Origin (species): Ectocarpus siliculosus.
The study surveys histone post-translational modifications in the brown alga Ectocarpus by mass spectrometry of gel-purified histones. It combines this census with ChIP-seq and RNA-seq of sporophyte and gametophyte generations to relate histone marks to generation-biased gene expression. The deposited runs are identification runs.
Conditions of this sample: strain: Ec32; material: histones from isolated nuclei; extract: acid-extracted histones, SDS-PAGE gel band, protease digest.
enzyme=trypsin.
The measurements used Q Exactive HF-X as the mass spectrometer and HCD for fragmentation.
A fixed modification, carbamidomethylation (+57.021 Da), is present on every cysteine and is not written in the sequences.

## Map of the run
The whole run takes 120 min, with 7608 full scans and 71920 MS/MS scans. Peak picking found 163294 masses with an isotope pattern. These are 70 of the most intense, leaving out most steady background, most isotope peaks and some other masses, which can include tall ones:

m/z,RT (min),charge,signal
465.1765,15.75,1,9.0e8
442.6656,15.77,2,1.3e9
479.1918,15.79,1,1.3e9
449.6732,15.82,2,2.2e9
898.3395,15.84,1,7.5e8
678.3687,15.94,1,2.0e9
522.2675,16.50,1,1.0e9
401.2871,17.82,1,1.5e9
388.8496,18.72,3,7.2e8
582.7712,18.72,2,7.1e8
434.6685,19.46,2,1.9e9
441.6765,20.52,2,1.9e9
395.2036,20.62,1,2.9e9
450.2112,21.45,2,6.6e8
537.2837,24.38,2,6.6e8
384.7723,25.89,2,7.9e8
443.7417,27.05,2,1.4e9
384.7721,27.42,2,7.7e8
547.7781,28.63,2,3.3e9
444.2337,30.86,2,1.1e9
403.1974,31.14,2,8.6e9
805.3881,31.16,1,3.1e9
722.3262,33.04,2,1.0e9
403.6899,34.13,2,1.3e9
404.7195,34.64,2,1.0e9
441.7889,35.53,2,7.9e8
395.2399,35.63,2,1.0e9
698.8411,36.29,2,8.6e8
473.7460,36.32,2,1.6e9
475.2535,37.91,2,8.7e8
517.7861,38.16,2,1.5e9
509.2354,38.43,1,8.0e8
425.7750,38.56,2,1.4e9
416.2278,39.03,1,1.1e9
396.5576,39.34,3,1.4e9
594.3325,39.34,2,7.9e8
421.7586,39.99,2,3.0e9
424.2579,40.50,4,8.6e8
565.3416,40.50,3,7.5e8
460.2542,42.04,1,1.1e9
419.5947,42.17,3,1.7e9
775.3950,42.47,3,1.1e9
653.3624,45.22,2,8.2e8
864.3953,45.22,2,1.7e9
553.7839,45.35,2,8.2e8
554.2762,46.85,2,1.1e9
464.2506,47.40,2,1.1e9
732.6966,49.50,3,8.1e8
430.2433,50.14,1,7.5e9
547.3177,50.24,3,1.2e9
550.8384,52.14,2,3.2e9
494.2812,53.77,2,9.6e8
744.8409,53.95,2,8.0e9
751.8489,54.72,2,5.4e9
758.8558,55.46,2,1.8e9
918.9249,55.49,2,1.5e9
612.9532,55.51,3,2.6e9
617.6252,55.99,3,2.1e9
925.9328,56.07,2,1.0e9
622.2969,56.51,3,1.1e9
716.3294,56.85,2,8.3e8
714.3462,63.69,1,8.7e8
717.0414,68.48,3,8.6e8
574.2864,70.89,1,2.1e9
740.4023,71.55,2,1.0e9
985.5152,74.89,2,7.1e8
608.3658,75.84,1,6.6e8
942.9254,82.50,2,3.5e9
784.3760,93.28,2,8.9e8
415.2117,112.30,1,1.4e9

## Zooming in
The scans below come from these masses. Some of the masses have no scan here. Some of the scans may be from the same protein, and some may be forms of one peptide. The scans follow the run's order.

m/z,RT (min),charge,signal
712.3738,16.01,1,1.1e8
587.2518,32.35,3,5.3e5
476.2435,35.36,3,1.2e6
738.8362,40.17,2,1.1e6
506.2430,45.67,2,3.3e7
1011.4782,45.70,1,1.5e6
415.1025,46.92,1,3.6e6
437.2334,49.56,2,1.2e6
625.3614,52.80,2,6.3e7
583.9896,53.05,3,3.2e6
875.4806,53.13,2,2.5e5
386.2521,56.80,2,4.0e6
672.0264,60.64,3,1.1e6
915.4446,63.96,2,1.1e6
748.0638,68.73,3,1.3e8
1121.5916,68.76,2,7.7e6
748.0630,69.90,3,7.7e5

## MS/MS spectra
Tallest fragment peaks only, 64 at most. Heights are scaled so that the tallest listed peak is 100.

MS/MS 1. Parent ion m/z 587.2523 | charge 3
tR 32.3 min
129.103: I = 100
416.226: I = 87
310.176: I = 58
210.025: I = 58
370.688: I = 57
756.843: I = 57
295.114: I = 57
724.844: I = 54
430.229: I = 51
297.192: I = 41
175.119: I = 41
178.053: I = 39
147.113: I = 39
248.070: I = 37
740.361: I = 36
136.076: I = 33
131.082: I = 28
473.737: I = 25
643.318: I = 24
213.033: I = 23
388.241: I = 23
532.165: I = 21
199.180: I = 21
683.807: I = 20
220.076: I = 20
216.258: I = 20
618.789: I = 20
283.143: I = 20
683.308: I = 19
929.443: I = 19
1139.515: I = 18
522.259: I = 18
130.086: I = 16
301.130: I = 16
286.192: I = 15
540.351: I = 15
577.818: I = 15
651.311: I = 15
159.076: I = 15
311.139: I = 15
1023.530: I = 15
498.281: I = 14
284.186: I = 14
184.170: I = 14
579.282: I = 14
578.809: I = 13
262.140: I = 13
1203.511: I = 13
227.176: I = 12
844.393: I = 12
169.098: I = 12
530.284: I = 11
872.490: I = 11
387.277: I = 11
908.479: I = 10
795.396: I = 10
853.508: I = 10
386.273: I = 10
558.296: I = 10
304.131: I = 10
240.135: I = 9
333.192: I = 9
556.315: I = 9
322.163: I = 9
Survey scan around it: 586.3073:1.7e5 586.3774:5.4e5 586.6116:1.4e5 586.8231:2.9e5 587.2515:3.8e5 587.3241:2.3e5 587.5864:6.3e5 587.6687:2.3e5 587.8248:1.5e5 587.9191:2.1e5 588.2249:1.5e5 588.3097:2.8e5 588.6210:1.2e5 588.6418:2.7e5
Sequence: SCFEGRPGAEM[+15.9949]PDYK
Reliability: 0.90
From: Pyruvate carboxylase (PYC, D8LCR8)
Peak annotations: y1 at 147.113; y2 at 310.176; y4 at 522.259; y11++ at 618.789; y12++ at 683.308; y13++ at 756.843; b2 at 248.070; y1-H2O at 129.103; y1-NH3 at 130.086; y12-CH4SO++ at 651.311; y13-CH4SO++ at 724.844; a2 at 220.076; Y immonium at 136.076; y12++ M+1 at 683.807

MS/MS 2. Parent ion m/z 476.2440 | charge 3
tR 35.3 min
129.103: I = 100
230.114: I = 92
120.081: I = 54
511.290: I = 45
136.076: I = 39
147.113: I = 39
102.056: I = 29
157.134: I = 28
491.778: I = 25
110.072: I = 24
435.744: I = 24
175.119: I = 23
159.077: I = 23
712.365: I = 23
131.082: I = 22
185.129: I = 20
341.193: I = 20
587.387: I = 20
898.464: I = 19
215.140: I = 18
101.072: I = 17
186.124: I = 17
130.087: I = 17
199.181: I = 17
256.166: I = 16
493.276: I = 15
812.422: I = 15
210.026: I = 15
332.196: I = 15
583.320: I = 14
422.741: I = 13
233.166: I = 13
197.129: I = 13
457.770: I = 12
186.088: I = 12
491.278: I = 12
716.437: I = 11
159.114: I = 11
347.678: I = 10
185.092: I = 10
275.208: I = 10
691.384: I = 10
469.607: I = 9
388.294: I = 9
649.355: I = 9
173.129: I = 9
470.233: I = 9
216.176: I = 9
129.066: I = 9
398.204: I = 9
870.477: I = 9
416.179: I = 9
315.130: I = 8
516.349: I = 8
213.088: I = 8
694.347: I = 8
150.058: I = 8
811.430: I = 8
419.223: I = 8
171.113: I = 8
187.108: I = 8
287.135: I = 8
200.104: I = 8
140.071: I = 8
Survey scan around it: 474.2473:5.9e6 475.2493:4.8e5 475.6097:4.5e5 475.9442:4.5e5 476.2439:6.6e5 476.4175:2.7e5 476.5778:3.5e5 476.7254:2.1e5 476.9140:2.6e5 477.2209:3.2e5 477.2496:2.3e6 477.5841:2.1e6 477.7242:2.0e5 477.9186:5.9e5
Sequence: TGQEISVEIEHGK
Reliability: 0.99
From: Pyruvate carboxylase (PYC, D8LCR8)
Peak annotations: y1 at 147.113; y3 at 341.193; y4 at 470.233; y5 at 583.320; y6 at 712.365; y7 at 811.430; y8 at 898.464; b2 at 159.077; b3 at 287.135; b4 at 416.179; y1-H2O at 129.103; y1-NH3 at 130.087; y2-H2O at 186.124; y2-NH3 at 187.108; y6-H2O at 694.347; y6-H2O++ at 347.678; a2 at 131.082; int. GQE at 315.130; Q immonium at 101.072; E immonium at 102.056; H immonium at 110.072

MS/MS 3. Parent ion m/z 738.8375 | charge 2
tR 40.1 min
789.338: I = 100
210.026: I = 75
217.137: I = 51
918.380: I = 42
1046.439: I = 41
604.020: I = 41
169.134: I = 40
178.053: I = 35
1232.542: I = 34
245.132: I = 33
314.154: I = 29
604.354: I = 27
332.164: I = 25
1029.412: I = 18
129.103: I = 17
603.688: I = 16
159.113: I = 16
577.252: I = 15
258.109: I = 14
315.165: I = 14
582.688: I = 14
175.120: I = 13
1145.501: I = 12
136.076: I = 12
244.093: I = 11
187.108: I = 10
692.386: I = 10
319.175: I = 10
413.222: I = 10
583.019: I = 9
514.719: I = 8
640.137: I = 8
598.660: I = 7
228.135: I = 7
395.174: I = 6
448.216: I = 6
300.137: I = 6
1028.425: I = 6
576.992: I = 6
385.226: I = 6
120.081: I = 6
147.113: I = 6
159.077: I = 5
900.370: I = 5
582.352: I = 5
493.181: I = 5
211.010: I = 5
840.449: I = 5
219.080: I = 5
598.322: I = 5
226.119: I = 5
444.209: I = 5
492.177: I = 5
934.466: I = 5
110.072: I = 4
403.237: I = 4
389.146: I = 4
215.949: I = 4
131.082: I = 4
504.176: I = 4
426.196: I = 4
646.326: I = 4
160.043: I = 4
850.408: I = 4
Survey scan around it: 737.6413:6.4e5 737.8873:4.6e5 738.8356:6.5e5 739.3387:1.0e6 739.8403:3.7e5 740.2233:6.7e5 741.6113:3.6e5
Sequence: LMSVQEPDEEGSR
Reliability: 0.99
From: Pyruvate carboxylase (PYC, D8LCR8)
Peak annotations: y1 at 175.120; y3 at 319.175; y4 at 448.216; y7 at 789.338; y7++ at 395.174; y8 at 918.380; y9 at 1046.439; y10 at 1145.501; y11 at 1232.542; b2 at 245.132; b3 at 332.164; y8-H2O at 900.370; y9-H2O at 1028.425; y9-NH3 at 1029.412; y9-H2O++ at 514.719; b3-H2O at 314.154; b4-H2O at 413.222; a2 at 217.137; int. SV-CO at 159.113; int. SV at 187.108; int. MS at 219.080; int. VQ at 228.135; int. QE at 258.109; int. SVQ at 315.165; int. SVQE at 444.209

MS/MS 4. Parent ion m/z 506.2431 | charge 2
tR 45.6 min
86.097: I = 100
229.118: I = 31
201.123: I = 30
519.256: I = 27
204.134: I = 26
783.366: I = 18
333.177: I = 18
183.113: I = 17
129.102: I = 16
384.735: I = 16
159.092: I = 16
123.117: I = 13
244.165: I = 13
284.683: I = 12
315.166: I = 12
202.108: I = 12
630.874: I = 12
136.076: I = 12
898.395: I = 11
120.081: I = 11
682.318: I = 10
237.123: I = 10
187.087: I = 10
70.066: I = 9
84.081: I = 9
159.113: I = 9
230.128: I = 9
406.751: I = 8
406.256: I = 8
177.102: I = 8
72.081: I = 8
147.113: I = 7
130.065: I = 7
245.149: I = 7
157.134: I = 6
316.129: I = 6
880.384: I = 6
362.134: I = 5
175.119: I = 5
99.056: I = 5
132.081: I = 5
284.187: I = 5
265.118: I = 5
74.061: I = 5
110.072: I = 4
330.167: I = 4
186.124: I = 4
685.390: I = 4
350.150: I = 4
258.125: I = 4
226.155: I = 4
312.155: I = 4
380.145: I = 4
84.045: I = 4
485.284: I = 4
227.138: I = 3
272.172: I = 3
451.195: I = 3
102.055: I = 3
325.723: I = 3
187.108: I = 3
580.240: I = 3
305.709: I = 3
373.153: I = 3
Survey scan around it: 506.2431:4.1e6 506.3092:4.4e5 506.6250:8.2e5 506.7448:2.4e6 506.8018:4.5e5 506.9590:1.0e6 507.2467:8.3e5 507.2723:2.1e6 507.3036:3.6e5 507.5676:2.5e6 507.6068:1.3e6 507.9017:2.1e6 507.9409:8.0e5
Sequence: LDTYWEGK
Reliability: 0.99
From: Uncharacterized protein (Esi_0121_0043, D8LDP4)
Peak annotations: y1 at 147.113; y2 at 204.134; y3 at 333.177; y4 at 519.256; y5 at 682.318; y6 at 783.366; y7 at 898.395; b2 at 229.118; b3 at 330.167; y1-H2O at 129.102; y2-H2O at 186.124; y2-NH3 at 187.108; y3-H2O at 315.166; y7-H2O at 880.384; b3-H2O at 312.155; a2 at 201.123; int. TY-CO at 237.123; int. TY at 265.118; int. WE at 316.129; int. YW at 350.150; int. DTY-H2O at 362.134; int. WEG at 373.153; int. DTY at 380.145; int. TYW at 451.195; int. TYWE at 580.240; T immonium at 74.061; E-H2O immonium at 84.045; K-NH3 immonium at 84.081; L/I immonium at 86.097; E immonium at 102.055; Y immonium at 136.076; W immonium at 159.092

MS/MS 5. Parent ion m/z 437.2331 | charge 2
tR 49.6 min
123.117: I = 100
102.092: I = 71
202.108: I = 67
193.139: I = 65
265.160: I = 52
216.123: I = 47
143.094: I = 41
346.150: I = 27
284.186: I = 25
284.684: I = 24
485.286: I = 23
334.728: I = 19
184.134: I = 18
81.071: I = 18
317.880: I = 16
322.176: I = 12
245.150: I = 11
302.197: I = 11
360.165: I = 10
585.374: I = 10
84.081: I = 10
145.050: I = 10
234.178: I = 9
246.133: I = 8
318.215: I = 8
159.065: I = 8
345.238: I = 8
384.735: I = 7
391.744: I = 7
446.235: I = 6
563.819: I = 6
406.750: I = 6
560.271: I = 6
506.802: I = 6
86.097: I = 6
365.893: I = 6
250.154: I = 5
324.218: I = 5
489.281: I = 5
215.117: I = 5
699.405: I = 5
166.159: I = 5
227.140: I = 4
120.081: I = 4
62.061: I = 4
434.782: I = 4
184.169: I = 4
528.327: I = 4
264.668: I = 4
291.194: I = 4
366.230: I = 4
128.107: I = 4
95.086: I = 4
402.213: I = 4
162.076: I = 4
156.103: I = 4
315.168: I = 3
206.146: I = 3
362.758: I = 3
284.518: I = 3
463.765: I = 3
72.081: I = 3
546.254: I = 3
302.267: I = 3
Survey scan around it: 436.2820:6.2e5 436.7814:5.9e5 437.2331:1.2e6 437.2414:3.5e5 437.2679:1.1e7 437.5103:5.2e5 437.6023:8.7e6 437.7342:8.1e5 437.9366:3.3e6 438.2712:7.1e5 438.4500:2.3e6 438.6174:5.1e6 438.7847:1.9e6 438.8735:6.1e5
Sequence: unknown

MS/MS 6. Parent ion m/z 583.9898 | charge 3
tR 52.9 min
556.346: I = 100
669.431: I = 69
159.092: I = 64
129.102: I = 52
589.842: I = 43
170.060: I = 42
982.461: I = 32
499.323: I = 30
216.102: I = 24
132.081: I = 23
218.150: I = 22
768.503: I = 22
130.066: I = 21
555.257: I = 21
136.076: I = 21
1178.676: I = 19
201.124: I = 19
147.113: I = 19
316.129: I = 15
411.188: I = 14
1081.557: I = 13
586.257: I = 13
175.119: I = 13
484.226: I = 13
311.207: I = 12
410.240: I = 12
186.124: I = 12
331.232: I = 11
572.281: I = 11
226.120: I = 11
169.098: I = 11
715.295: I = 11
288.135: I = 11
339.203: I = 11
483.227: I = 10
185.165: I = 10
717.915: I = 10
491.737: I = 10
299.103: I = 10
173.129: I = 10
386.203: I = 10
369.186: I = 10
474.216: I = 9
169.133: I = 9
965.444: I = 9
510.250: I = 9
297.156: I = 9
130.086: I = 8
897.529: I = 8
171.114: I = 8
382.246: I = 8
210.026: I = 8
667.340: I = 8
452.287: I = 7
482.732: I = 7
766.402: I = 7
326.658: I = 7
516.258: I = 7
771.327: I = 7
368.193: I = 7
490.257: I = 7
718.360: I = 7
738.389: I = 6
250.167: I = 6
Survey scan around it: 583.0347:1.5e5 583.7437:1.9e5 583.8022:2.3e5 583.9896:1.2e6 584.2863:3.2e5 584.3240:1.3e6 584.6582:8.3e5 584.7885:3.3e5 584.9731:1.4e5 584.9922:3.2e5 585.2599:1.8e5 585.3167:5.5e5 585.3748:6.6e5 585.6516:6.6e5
Sequence: WEGKAPPSEVLGPALAK
Reliability: 0.99
From: Uncharacterized protein (Esi_0121_0043, D8LDP4)
Peak annotations: y1 at 147.113; y2 at 218.150; y3 at 331.232; y5 at 499.323; y5++ at 250.167; y6 at 556.346; y7 at 669.431; y8 at 768.503; y9 at 897.529; y12 at 1178.676; y12++ at 589.842; y15++ at 717.915; b2 at 316.129; b5 at 572.281; b9 at 982.461; b9++ at 491.737; y1-H2O at 129.102; y1-NH3 at 130.086; y2-NH3 at 201.124; b4-H2O at 483.227; b4-NH3 at 484.226; b5-NH3 at 555.257; b6-NH3++ at 326.658; b9-NH3 at 965.444; b9-H2O++ at 482.732; a2 at 288.135; int. AP at 169.098; int. LG at 171.114; int. GK at 186.124; int. GPA at 226.120; int. LGPA at 339.203; int. EGKA at 386.203; int. PPSE at 411.188; W immonium at 159.092

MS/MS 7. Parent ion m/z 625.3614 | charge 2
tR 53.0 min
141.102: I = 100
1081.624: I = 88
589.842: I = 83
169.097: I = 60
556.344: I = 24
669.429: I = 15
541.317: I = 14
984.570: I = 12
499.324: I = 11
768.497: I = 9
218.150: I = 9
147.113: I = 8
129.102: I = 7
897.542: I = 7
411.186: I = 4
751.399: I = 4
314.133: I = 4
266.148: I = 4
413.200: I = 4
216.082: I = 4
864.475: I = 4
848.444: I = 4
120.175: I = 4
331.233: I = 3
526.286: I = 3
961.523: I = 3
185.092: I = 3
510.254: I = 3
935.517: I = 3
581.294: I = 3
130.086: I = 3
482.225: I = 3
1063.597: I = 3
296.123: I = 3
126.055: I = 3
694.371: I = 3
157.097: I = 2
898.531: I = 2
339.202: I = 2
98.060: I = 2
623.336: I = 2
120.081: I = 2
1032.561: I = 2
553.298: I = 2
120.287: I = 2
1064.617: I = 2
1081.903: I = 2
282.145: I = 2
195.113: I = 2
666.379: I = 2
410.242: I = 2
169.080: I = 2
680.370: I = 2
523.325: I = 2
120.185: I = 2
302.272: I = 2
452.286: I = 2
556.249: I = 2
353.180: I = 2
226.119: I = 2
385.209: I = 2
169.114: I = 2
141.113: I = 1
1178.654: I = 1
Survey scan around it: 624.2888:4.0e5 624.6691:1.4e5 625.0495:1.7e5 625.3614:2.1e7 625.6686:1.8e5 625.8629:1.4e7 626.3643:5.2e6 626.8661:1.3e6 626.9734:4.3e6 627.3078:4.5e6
Against scan 6, the neutral mass is about 500.24 Da lighter. Shared peaks include that scan's y2, y3, y5, y6, y7, y8, y9 and y12++. Shifted by that mass: scan 6's b9 to 482.225 (b5 here).
Sequence: APPSEVLGPALAK
Reliability: 0.99
From: Uncharacterized protein (Esi_0121_0043, D8LDP4)
Peak annotations: y1 at 147.113; y2 at 218.150; y3 at 331.233; y5 at 499.324; y6 at 556.344; y7 at 669.429; y8 at 768.497; y9 at 897.542; y10 at 984.570; y11 at 1081.624; y11++ at 541.317; y12++ at 589.842; b2 at 169.097; b3 at 266.148; b4 at 353.180; b5 at 482.225; b6 at 581.294; b7 at 694.371; b8 at 751.399; b9 at 848.444; b11 at 1032.561; y1-H2O at 129.102; y1-NH3 at 130.086; a2 at 141.102; a6 at 553.298; a7 at 666.379; int. PS-CO at 157.097; int. PS at 185.092; int. PP at 195.113; int. GPA at 226.119; int. PPS at 282.145; int. PSE-H2O at 296.123; int. PSE at 314.133; int. LGPA at 339.202; int. PPSE at 411.186; int. PSEV at 413.200; int. PPSEV at 510.254; int. PSEVL at 526.286; int. PPSEVL at 623.336

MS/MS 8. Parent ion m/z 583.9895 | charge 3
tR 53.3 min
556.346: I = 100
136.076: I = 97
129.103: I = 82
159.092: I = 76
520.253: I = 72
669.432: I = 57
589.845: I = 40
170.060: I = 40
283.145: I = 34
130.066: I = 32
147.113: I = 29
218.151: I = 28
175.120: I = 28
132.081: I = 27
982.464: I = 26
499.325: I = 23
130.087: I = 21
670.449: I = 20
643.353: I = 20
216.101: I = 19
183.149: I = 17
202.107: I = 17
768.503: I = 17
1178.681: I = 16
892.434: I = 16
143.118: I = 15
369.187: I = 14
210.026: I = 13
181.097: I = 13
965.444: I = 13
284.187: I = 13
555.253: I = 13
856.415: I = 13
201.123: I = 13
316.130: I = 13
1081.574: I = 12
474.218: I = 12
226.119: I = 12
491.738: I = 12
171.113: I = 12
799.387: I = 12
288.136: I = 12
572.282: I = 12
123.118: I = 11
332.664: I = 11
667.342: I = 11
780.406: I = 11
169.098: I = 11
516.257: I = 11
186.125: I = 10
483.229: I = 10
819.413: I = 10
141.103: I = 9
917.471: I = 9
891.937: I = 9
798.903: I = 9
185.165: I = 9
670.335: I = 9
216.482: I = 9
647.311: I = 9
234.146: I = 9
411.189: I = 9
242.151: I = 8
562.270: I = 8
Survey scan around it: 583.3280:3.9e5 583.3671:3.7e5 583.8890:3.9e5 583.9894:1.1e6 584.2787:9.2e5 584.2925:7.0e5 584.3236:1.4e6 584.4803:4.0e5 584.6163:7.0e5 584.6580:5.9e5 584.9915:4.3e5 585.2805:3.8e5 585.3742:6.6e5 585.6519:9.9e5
The same precursor as scan 6 and at about the same time. The peaks in common include that scan's y1, y2, y5, y6, y7, y8, y12 and y12++.
Sequence: WEGKAPPSEVLGPALAK
Reliability: 0.99
From: Uncharacterized protein (Esi_0121_0043, D8LDP4)
Peak annotations: y1 at 147.113; y2 at 218.151; y5 at 499.325; y6 at 556.346; y7 at 669.432; y8 at 768.503; y12 at 1178.681; y12++ at 589.845; b2 at 316.130; b5 at 572.282; b9 at 982.464; b9++ at 491.738; y1-H2O at 129.103; y1-NH3 at 130.087; y2-NH3 at 201.123; b5-NH3 at 555.253; b9-NH3 at 965.444; a2 at 288.136; int. GPA at 226.119; int. PPSE at 411.189; W immonium at 159.092

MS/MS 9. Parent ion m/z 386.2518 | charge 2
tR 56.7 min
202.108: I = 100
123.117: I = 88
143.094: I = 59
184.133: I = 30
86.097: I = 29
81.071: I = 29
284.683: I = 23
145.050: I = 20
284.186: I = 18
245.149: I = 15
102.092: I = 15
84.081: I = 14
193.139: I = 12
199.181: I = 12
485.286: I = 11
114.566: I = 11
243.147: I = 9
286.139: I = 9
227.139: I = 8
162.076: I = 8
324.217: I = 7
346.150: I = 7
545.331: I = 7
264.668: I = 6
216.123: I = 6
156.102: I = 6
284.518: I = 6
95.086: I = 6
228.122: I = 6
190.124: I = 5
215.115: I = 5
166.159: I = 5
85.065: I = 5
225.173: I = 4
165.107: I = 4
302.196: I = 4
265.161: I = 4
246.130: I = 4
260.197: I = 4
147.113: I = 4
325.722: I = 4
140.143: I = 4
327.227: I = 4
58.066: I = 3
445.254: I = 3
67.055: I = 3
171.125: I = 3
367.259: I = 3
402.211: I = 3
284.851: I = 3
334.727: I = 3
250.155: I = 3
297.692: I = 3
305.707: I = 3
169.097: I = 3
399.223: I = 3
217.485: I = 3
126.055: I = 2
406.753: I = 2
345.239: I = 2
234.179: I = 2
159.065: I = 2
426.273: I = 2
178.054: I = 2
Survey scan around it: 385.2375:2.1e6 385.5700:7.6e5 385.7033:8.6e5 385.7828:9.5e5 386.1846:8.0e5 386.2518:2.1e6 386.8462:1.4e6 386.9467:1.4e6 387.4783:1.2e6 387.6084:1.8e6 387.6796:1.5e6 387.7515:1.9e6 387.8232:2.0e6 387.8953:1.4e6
Sequence: LLGDIIK
Reliability: 0.35
From: Pyruvate carboxylase (PYC, D8LCR8), if the peptide is right
Peak annotations: y1 at 147.113; y2 at 260.197; y5 at 545.331; b4 at 399.223; a2 at 199.181; K-NH3 immonium at 84.081; L/I immonium at 86.097

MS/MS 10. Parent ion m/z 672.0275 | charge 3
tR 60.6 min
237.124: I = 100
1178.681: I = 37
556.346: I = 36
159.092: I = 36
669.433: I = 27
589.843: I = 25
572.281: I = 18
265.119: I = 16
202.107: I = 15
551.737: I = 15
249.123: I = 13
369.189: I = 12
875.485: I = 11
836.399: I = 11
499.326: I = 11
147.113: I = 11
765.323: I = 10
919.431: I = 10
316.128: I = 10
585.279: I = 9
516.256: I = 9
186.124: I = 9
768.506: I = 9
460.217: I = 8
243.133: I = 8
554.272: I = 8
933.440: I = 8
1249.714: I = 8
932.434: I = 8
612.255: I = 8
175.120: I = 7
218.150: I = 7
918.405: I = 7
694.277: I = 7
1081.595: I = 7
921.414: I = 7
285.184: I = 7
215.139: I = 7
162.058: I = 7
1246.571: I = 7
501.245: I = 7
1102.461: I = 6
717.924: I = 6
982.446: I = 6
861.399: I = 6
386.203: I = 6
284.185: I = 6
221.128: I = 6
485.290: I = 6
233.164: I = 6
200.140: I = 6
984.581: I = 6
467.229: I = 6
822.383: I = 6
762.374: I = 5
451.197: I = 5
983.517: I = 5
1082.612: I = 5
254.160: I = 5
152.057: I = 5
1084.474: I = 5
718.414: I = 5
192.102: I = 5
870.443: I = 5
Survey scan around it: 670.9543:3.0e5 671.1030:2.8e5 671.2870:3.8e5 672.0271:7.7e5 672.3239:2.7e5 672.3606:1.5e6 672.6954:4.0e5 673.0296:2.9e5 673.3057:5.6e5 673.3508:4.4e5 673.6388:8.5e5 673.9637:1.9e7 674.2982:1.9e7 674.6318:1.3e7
Compared with scan 6, the neutral mass is about 264.11 Da heavier. The peaks in common include scan 6's y2, y5, y6, y7, y8, y12, y12++ and y15++. Shifted by that mass: that scan's b5 to 836.399 (b7 here), b9 to 1246.571 (b11 here).
Sequence: TYWEGKAPPSEVLGPALAK
Reliability: 0.99
From: Uncharacterized protein (Esi_0121_0043, D8LDP4)
Peak annotations: y1 at 147.113; y2 at 218.150; y5 at 499.326; y6 at 556.346; y7 at 669.433; y8 at 768.506; y10 at 984.581; y12 at 1178.681; y12++ at 589.843; y13 at 1249.714; y15++ at 717.924; y17++ at 875.485; b2 at 265.119; b3 at 451.197; b7 at 836.399; b8 at 933.440; b8++ at 467.229; b11 at 1246.571; y2-H2O at 200.140; a2 at 237.124; int. GK at 186.124; int. WE at 316.128; int. EGKA at 386.203; int. WEGK at 501.245; W immonium at 159.092

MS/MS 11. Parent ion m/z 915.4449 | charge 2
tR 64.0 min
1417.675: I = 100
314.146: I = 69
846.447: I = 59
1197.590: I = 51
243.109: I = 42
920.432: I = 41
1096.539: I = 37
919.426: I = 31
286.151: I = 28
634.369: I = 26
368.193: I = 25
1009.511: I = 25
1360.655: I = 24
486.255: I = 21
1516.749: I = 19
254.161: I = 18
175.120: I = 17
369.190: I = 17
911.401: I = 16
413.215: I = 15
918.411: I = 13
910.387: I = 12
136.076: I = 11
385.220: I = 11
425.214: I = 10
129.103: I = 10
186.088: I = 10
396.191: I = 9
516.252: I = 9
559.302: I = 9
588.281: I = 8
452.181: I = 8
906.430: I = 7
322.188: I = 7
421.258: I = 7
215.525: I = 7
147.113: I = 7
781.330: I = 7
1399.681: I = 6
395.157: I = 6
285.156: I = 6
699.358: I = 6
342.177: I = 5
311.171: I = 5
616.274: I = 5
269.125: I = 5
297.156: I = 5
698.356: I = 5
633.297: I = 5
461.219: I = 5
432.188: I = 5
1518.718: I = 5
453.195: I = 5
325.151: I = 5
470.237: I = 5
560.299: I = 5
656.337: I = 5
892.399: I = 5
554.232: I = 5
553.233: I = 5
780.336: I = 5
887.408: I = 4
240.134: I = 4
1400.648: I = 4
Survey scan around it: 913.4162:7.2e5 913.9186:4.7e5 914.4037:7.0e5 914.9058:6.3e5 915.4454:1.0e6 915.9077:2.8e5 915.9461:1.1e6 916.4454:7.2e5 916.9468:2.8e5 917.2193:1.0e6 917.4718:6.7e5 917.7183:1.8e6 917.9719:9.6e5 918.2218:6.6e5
Sequence: GANAVGYTSYPDNVVFR
Reliability: 0.99
From: Pyruvate carboxylase (PYC, D8LCR8)
Peak annotations: y1 at 175.120; y2 at 322.188; y3 at 421.258; y5 at 634.369; y7 at 846.447; y8 at 1009.511; y9 at 1096.539; y10 at 1197.590; y11 at 1360.655; y12 at 1417.675; y13 at 1516.749; b3 at 243.109; b4 at 314.146; b5 at 413.215; b6 at 470.237; b7 at 633.297; y12-NH3 at 1400.648; b5-NH3 at 396.191; b7-NH3 at 616.274; a4 at 286.151; a5 at 385.220; int. AN at 186.088; int. NAV at 285.156; int. NAVG at 342.177; Y immonium at 136.076

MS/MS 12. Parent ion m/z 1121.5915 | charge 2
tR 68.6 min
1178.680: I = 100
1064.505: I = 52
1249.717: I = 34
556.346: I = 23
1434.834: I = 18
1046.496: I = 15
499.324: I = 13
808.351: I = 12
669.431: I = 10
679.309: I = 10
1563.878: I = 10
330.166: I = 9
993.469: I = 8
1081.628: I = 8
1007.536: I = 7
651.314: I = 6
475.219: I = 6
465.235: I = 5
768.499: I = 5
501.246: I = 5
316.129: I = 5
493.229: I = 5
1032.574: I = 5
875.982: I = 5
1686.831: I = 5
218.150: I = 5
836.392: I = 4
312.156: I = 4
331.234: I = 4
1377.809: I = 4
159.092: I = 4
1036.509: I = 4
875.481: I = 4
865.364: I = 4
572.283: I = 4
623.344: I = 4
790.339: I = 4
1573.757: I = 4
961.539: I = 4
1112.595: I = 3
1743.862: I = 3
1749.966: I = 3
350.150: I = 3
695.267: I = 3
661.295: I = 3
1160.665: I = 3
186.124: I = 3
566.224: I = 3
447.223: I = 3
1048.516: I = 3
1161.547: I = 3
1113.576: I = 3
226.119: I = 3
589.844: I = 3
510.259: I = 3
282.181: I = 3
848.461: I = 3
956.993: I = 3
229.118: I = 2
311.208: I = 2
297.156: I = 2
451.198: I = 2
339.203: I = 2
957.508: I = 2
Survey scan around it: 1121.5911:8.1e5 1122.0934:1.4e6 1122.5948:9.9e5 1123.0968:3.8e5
Relative to scan 10, the neutral mass is about 228.11 Da heavier. The peaks in common include that scan's y5, y6, y7, y8, y12, y12++, y13 and y17++. Shifted by that mass: scan 10's b2 to 493.229 (b4 here), b3 to 679.309 (b5 here), b7 to 1064.505 (b9 here).
Sequence: LDTYWEGKAPPSEVLGPALAK
Reliability: 0.99
From: Uncharacterized protein (Esi_0121_0043, D8LDP4)
Peak annotations: y2 at 218.150; y3 at 331.234; y5 at 499.324; y6 at 556.346; y7 at 669.431; y8 at 768.499; y11 at 1081.628; y12 at 1178.680; y12++ at 589.844; y13 at 1249.717; y14 at 1377.809; y15 at 1434.834; y16 at 1563.878; y17 at 1749.966; y17++ at 875.481; y19++ at 1007.536; b2 at 229.118; b3 at 330.166; b4 at 493.229; b5 at 679.309; b6 at 808.351; b8 at 993.469; b9 at 1064.505; b14 at 1573.757; b15 at 1686.831; b16 at 1743.862; y12-H2O at 1160.665; b3-H2O at 312.156; b4-H2O at 475.219; b5-H2O at 661.295; b6-H2O at 790.339; b9-H2O at 1046.496; b10-H2O++ at 572.283; a4 at 465.235; a5 at 651.314; a9 at 1036.509; parent-H2O++ at 1112.595; int. GK at 186.124; int. GPA at 226.119; int. PAL at 282.181; int. WE at 316.129; int. LGPA at 339.203; int. YW at 350.150; int. TYW at 451.198; int. WEGK at 501.246; int. PPSEV at 510.259; int. DTYW at 566.224; int. PPSEVL at 623.344; W immonium at 159.092; y17++ M+1 at 875.982

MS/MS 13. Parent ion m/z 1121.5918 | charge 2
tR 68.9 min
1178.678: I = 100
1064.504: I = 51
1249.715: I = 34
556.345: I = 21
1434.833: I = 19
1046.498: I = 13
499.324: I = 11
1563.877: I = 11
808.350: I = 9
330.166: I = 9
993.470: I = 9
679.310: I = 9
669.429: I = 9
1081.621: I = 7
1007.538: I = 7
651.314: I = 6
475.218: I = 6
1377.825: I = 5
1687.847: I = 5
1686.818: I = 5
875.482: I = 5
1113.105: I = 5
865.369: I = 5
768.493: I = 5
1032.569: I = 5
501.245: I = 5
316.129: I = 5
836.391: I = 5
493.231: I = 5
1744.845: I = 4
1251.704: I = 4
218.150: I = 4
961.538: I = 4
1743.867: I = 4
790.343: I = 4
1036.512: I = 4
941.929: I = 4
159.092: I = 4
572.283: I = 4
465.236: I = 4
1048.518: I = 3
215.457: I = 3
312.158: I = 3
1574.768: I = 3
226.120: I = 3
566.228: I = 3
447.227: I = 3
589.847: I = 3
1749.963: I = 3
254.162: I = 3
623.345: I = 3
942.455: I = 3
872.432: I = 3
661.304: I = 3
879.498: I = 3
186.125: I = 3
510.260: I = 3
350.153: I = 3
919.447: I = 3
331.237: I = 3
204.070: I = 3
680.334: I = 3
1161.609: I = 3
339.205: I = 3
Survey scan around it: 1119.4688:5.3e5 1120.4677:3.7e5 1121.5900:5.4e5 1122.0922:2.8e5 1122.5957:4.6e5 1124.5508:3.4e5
The same precursor as scan 12 and at about the same time. The peaks in common include scan 12's y12++, y13, y14, y15, y16, y17, y17++ and y19++.
Sequence: LDTYWEGKAPPSEVLGPALAK
Reliability: 0.99
From: Uncharacterized protein (Esi_0121_0043, D8LDP4)
Peak annotations: y2 at 218.150; y3 at 331.237; y5 at 499.324; y6 at 556.345; y7 at 669.429; y8 at 768.493; y11 at 1081.621; y12 at 1178.678; y12++ at 589.847; y13 at 1249.715; y14 at 1377.825; y15 at 1434.833; y16 at 1563.877; y17 at 1749.963; y17++ at 875.482; y19++ at 1007.538; b3 at 330.166; b4 at 493.231; b5 at 679.310; b6 at 808.350; b7 at 865.369; b8 at 993.470; b9 at 1064.504; b15 at 1686.818; b16 at 1743.867; b16++ at 872.432; b3-H2O at 312.158; b4-H2O at 475.218; b5-H2O at 661.304; b6-H2O at 790.343; b9-H2O at 1046.498; b10-H2O++ at 572.283; a4 at 465.236; a5 at 651.314; a9 at 1036.512; int. GK at 186.125; int. GPA at 226.120; int. WE at 316.129; int. LGPA at 339.205; int. WEGK at 501.245; int. PPSEV at 510.260; int. DTYW at 566.228; int. PPSEVL at 623.345; W immonium at 159.092

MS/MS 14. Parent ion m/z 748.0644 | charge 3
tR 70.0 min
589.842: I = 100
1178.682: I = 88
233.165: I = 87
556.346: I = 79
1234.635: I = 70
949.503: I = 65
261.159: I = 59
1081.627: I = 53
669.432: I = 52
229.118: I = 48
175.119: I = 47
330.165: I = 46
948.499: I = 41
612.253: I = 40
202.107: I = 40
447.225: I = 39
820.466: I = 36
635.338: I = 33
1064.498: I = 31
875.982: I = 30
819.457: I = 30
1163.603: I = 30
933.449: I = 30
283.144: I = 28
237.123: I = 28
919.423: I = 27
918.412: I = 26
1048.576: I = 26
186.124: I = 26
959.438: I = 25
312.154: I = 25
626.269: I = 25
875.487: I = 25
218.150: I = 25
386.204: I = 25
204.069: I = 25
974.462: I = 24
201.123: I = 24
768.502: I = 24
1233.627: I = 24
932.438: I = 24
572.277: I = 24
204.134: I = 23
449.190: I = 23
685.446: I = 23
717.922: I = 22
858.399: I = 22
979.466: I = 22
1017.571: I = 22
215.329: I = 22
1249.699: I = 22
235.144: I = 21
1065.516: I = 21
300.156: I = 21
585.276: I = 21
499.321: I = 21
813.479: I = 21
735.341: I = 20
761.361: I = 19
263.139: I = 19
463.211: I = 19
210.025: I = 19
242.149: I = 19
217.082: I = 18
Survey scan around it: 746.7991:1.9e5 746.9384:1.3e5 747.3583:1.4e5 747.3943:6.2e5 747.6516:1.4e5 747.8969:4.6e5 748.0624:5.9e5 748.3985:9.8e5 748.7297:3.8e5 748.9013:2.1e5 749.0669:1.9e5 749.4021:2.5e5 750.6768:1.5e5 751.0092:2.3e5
Same neutral mass as scan 13, at another charge. The peaks in common include that scan's y6, y7, y8, y11, y12, y12++, y13 and y17++.
Sequence: LDTYWEGKAPPSEVLGPALAK
Reliability: 0.99
From: Uncharacterized protein (Esi_0121_0043, D8LDP4)
Peak annotations: y2 at 218.150; y5 at 499.321; y6 at 556.346; y7 at 669.432; y8 at 768.502; y11 at 1081.627; y12 at 1178.682; y12++ at 589.842; y13 at 1249.699; y15++ at 717.922; y17++ at 875.487; b2 at 229.118; b3 at 330.165; b9 at 1064.498; y18-NH3++ at 948.499; b3-H2O at 312.154; b10-H2O++ at 572.277; a2 at 201.123; int. EGKA at 386.204; y17++ M+1 at 875.982

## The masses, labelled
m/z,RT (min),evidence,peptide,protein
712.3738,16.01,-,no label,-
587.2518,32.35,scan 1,SCFEGRPGAEM[+15.9949]PDYK,PYC
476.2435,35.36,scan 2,TGQEISVEIEHGK,PYC
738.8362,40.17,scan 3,LMSVQEPDEEGSR,PYC
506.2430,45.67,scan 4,LDTYWEGK,Uncharacterized protein (D8LDP4)
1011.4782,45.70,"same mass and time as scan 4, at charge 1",LDTYWEGK,Uncharacterized protein (D8LDP4)
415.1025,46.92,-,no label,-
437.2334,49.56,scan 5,no label,-
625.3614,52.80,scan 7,APPSEVLGPALAK,Uncharacterized protein (D8LDP4)
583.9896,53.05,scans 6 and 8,WEGKAPPSEVLGPALAK,Uncharacterized protein (D8LDP4)
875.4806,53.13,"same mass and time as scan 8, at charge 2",WEGKAPPSEVLGPALAK,Uncharacterized protein (D8LDP4)
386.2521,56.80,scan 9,LLGDIIK (only a guess),"PYC, if the peptide is right"
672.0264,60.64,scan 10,TYWEGKAPPSEVLGPALAK,Uncharacterized protein (D8LDP4)
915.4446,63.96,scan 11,GANAVGYTSYPDNVVFR,PYC
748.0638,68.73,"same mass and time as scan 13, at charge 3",LDTYWEGKAPPSEVLGPALAK,Uncharacterized protein (D8LDP4)
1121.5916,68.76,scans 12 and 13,LDTYWEGKAPPSEVLGPALAK,Uncharacterized protein (D8LDP4)
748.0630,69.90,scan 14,LDTYWEGKAPPSEVLGPALAK,Uncharacterized protein (D8LDP4)

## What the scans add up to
- Scans 1, 2, 3 and 11: 4 peptides of Pyruvate carboxylase (PYC, D8LCR8). These scans cover residues 674-690, 945-959, 1017-1029 and 1035-1047 of its 1152 residues. Scan 9 may belong here too.
- Scans 4, 6, 7, 8, 10, 12, 13 and 14: 5 peptides of Uncharacterized protein (Esi_0121_0043, D8LDP4). These scans cover residues 48-68 of its 132 residues.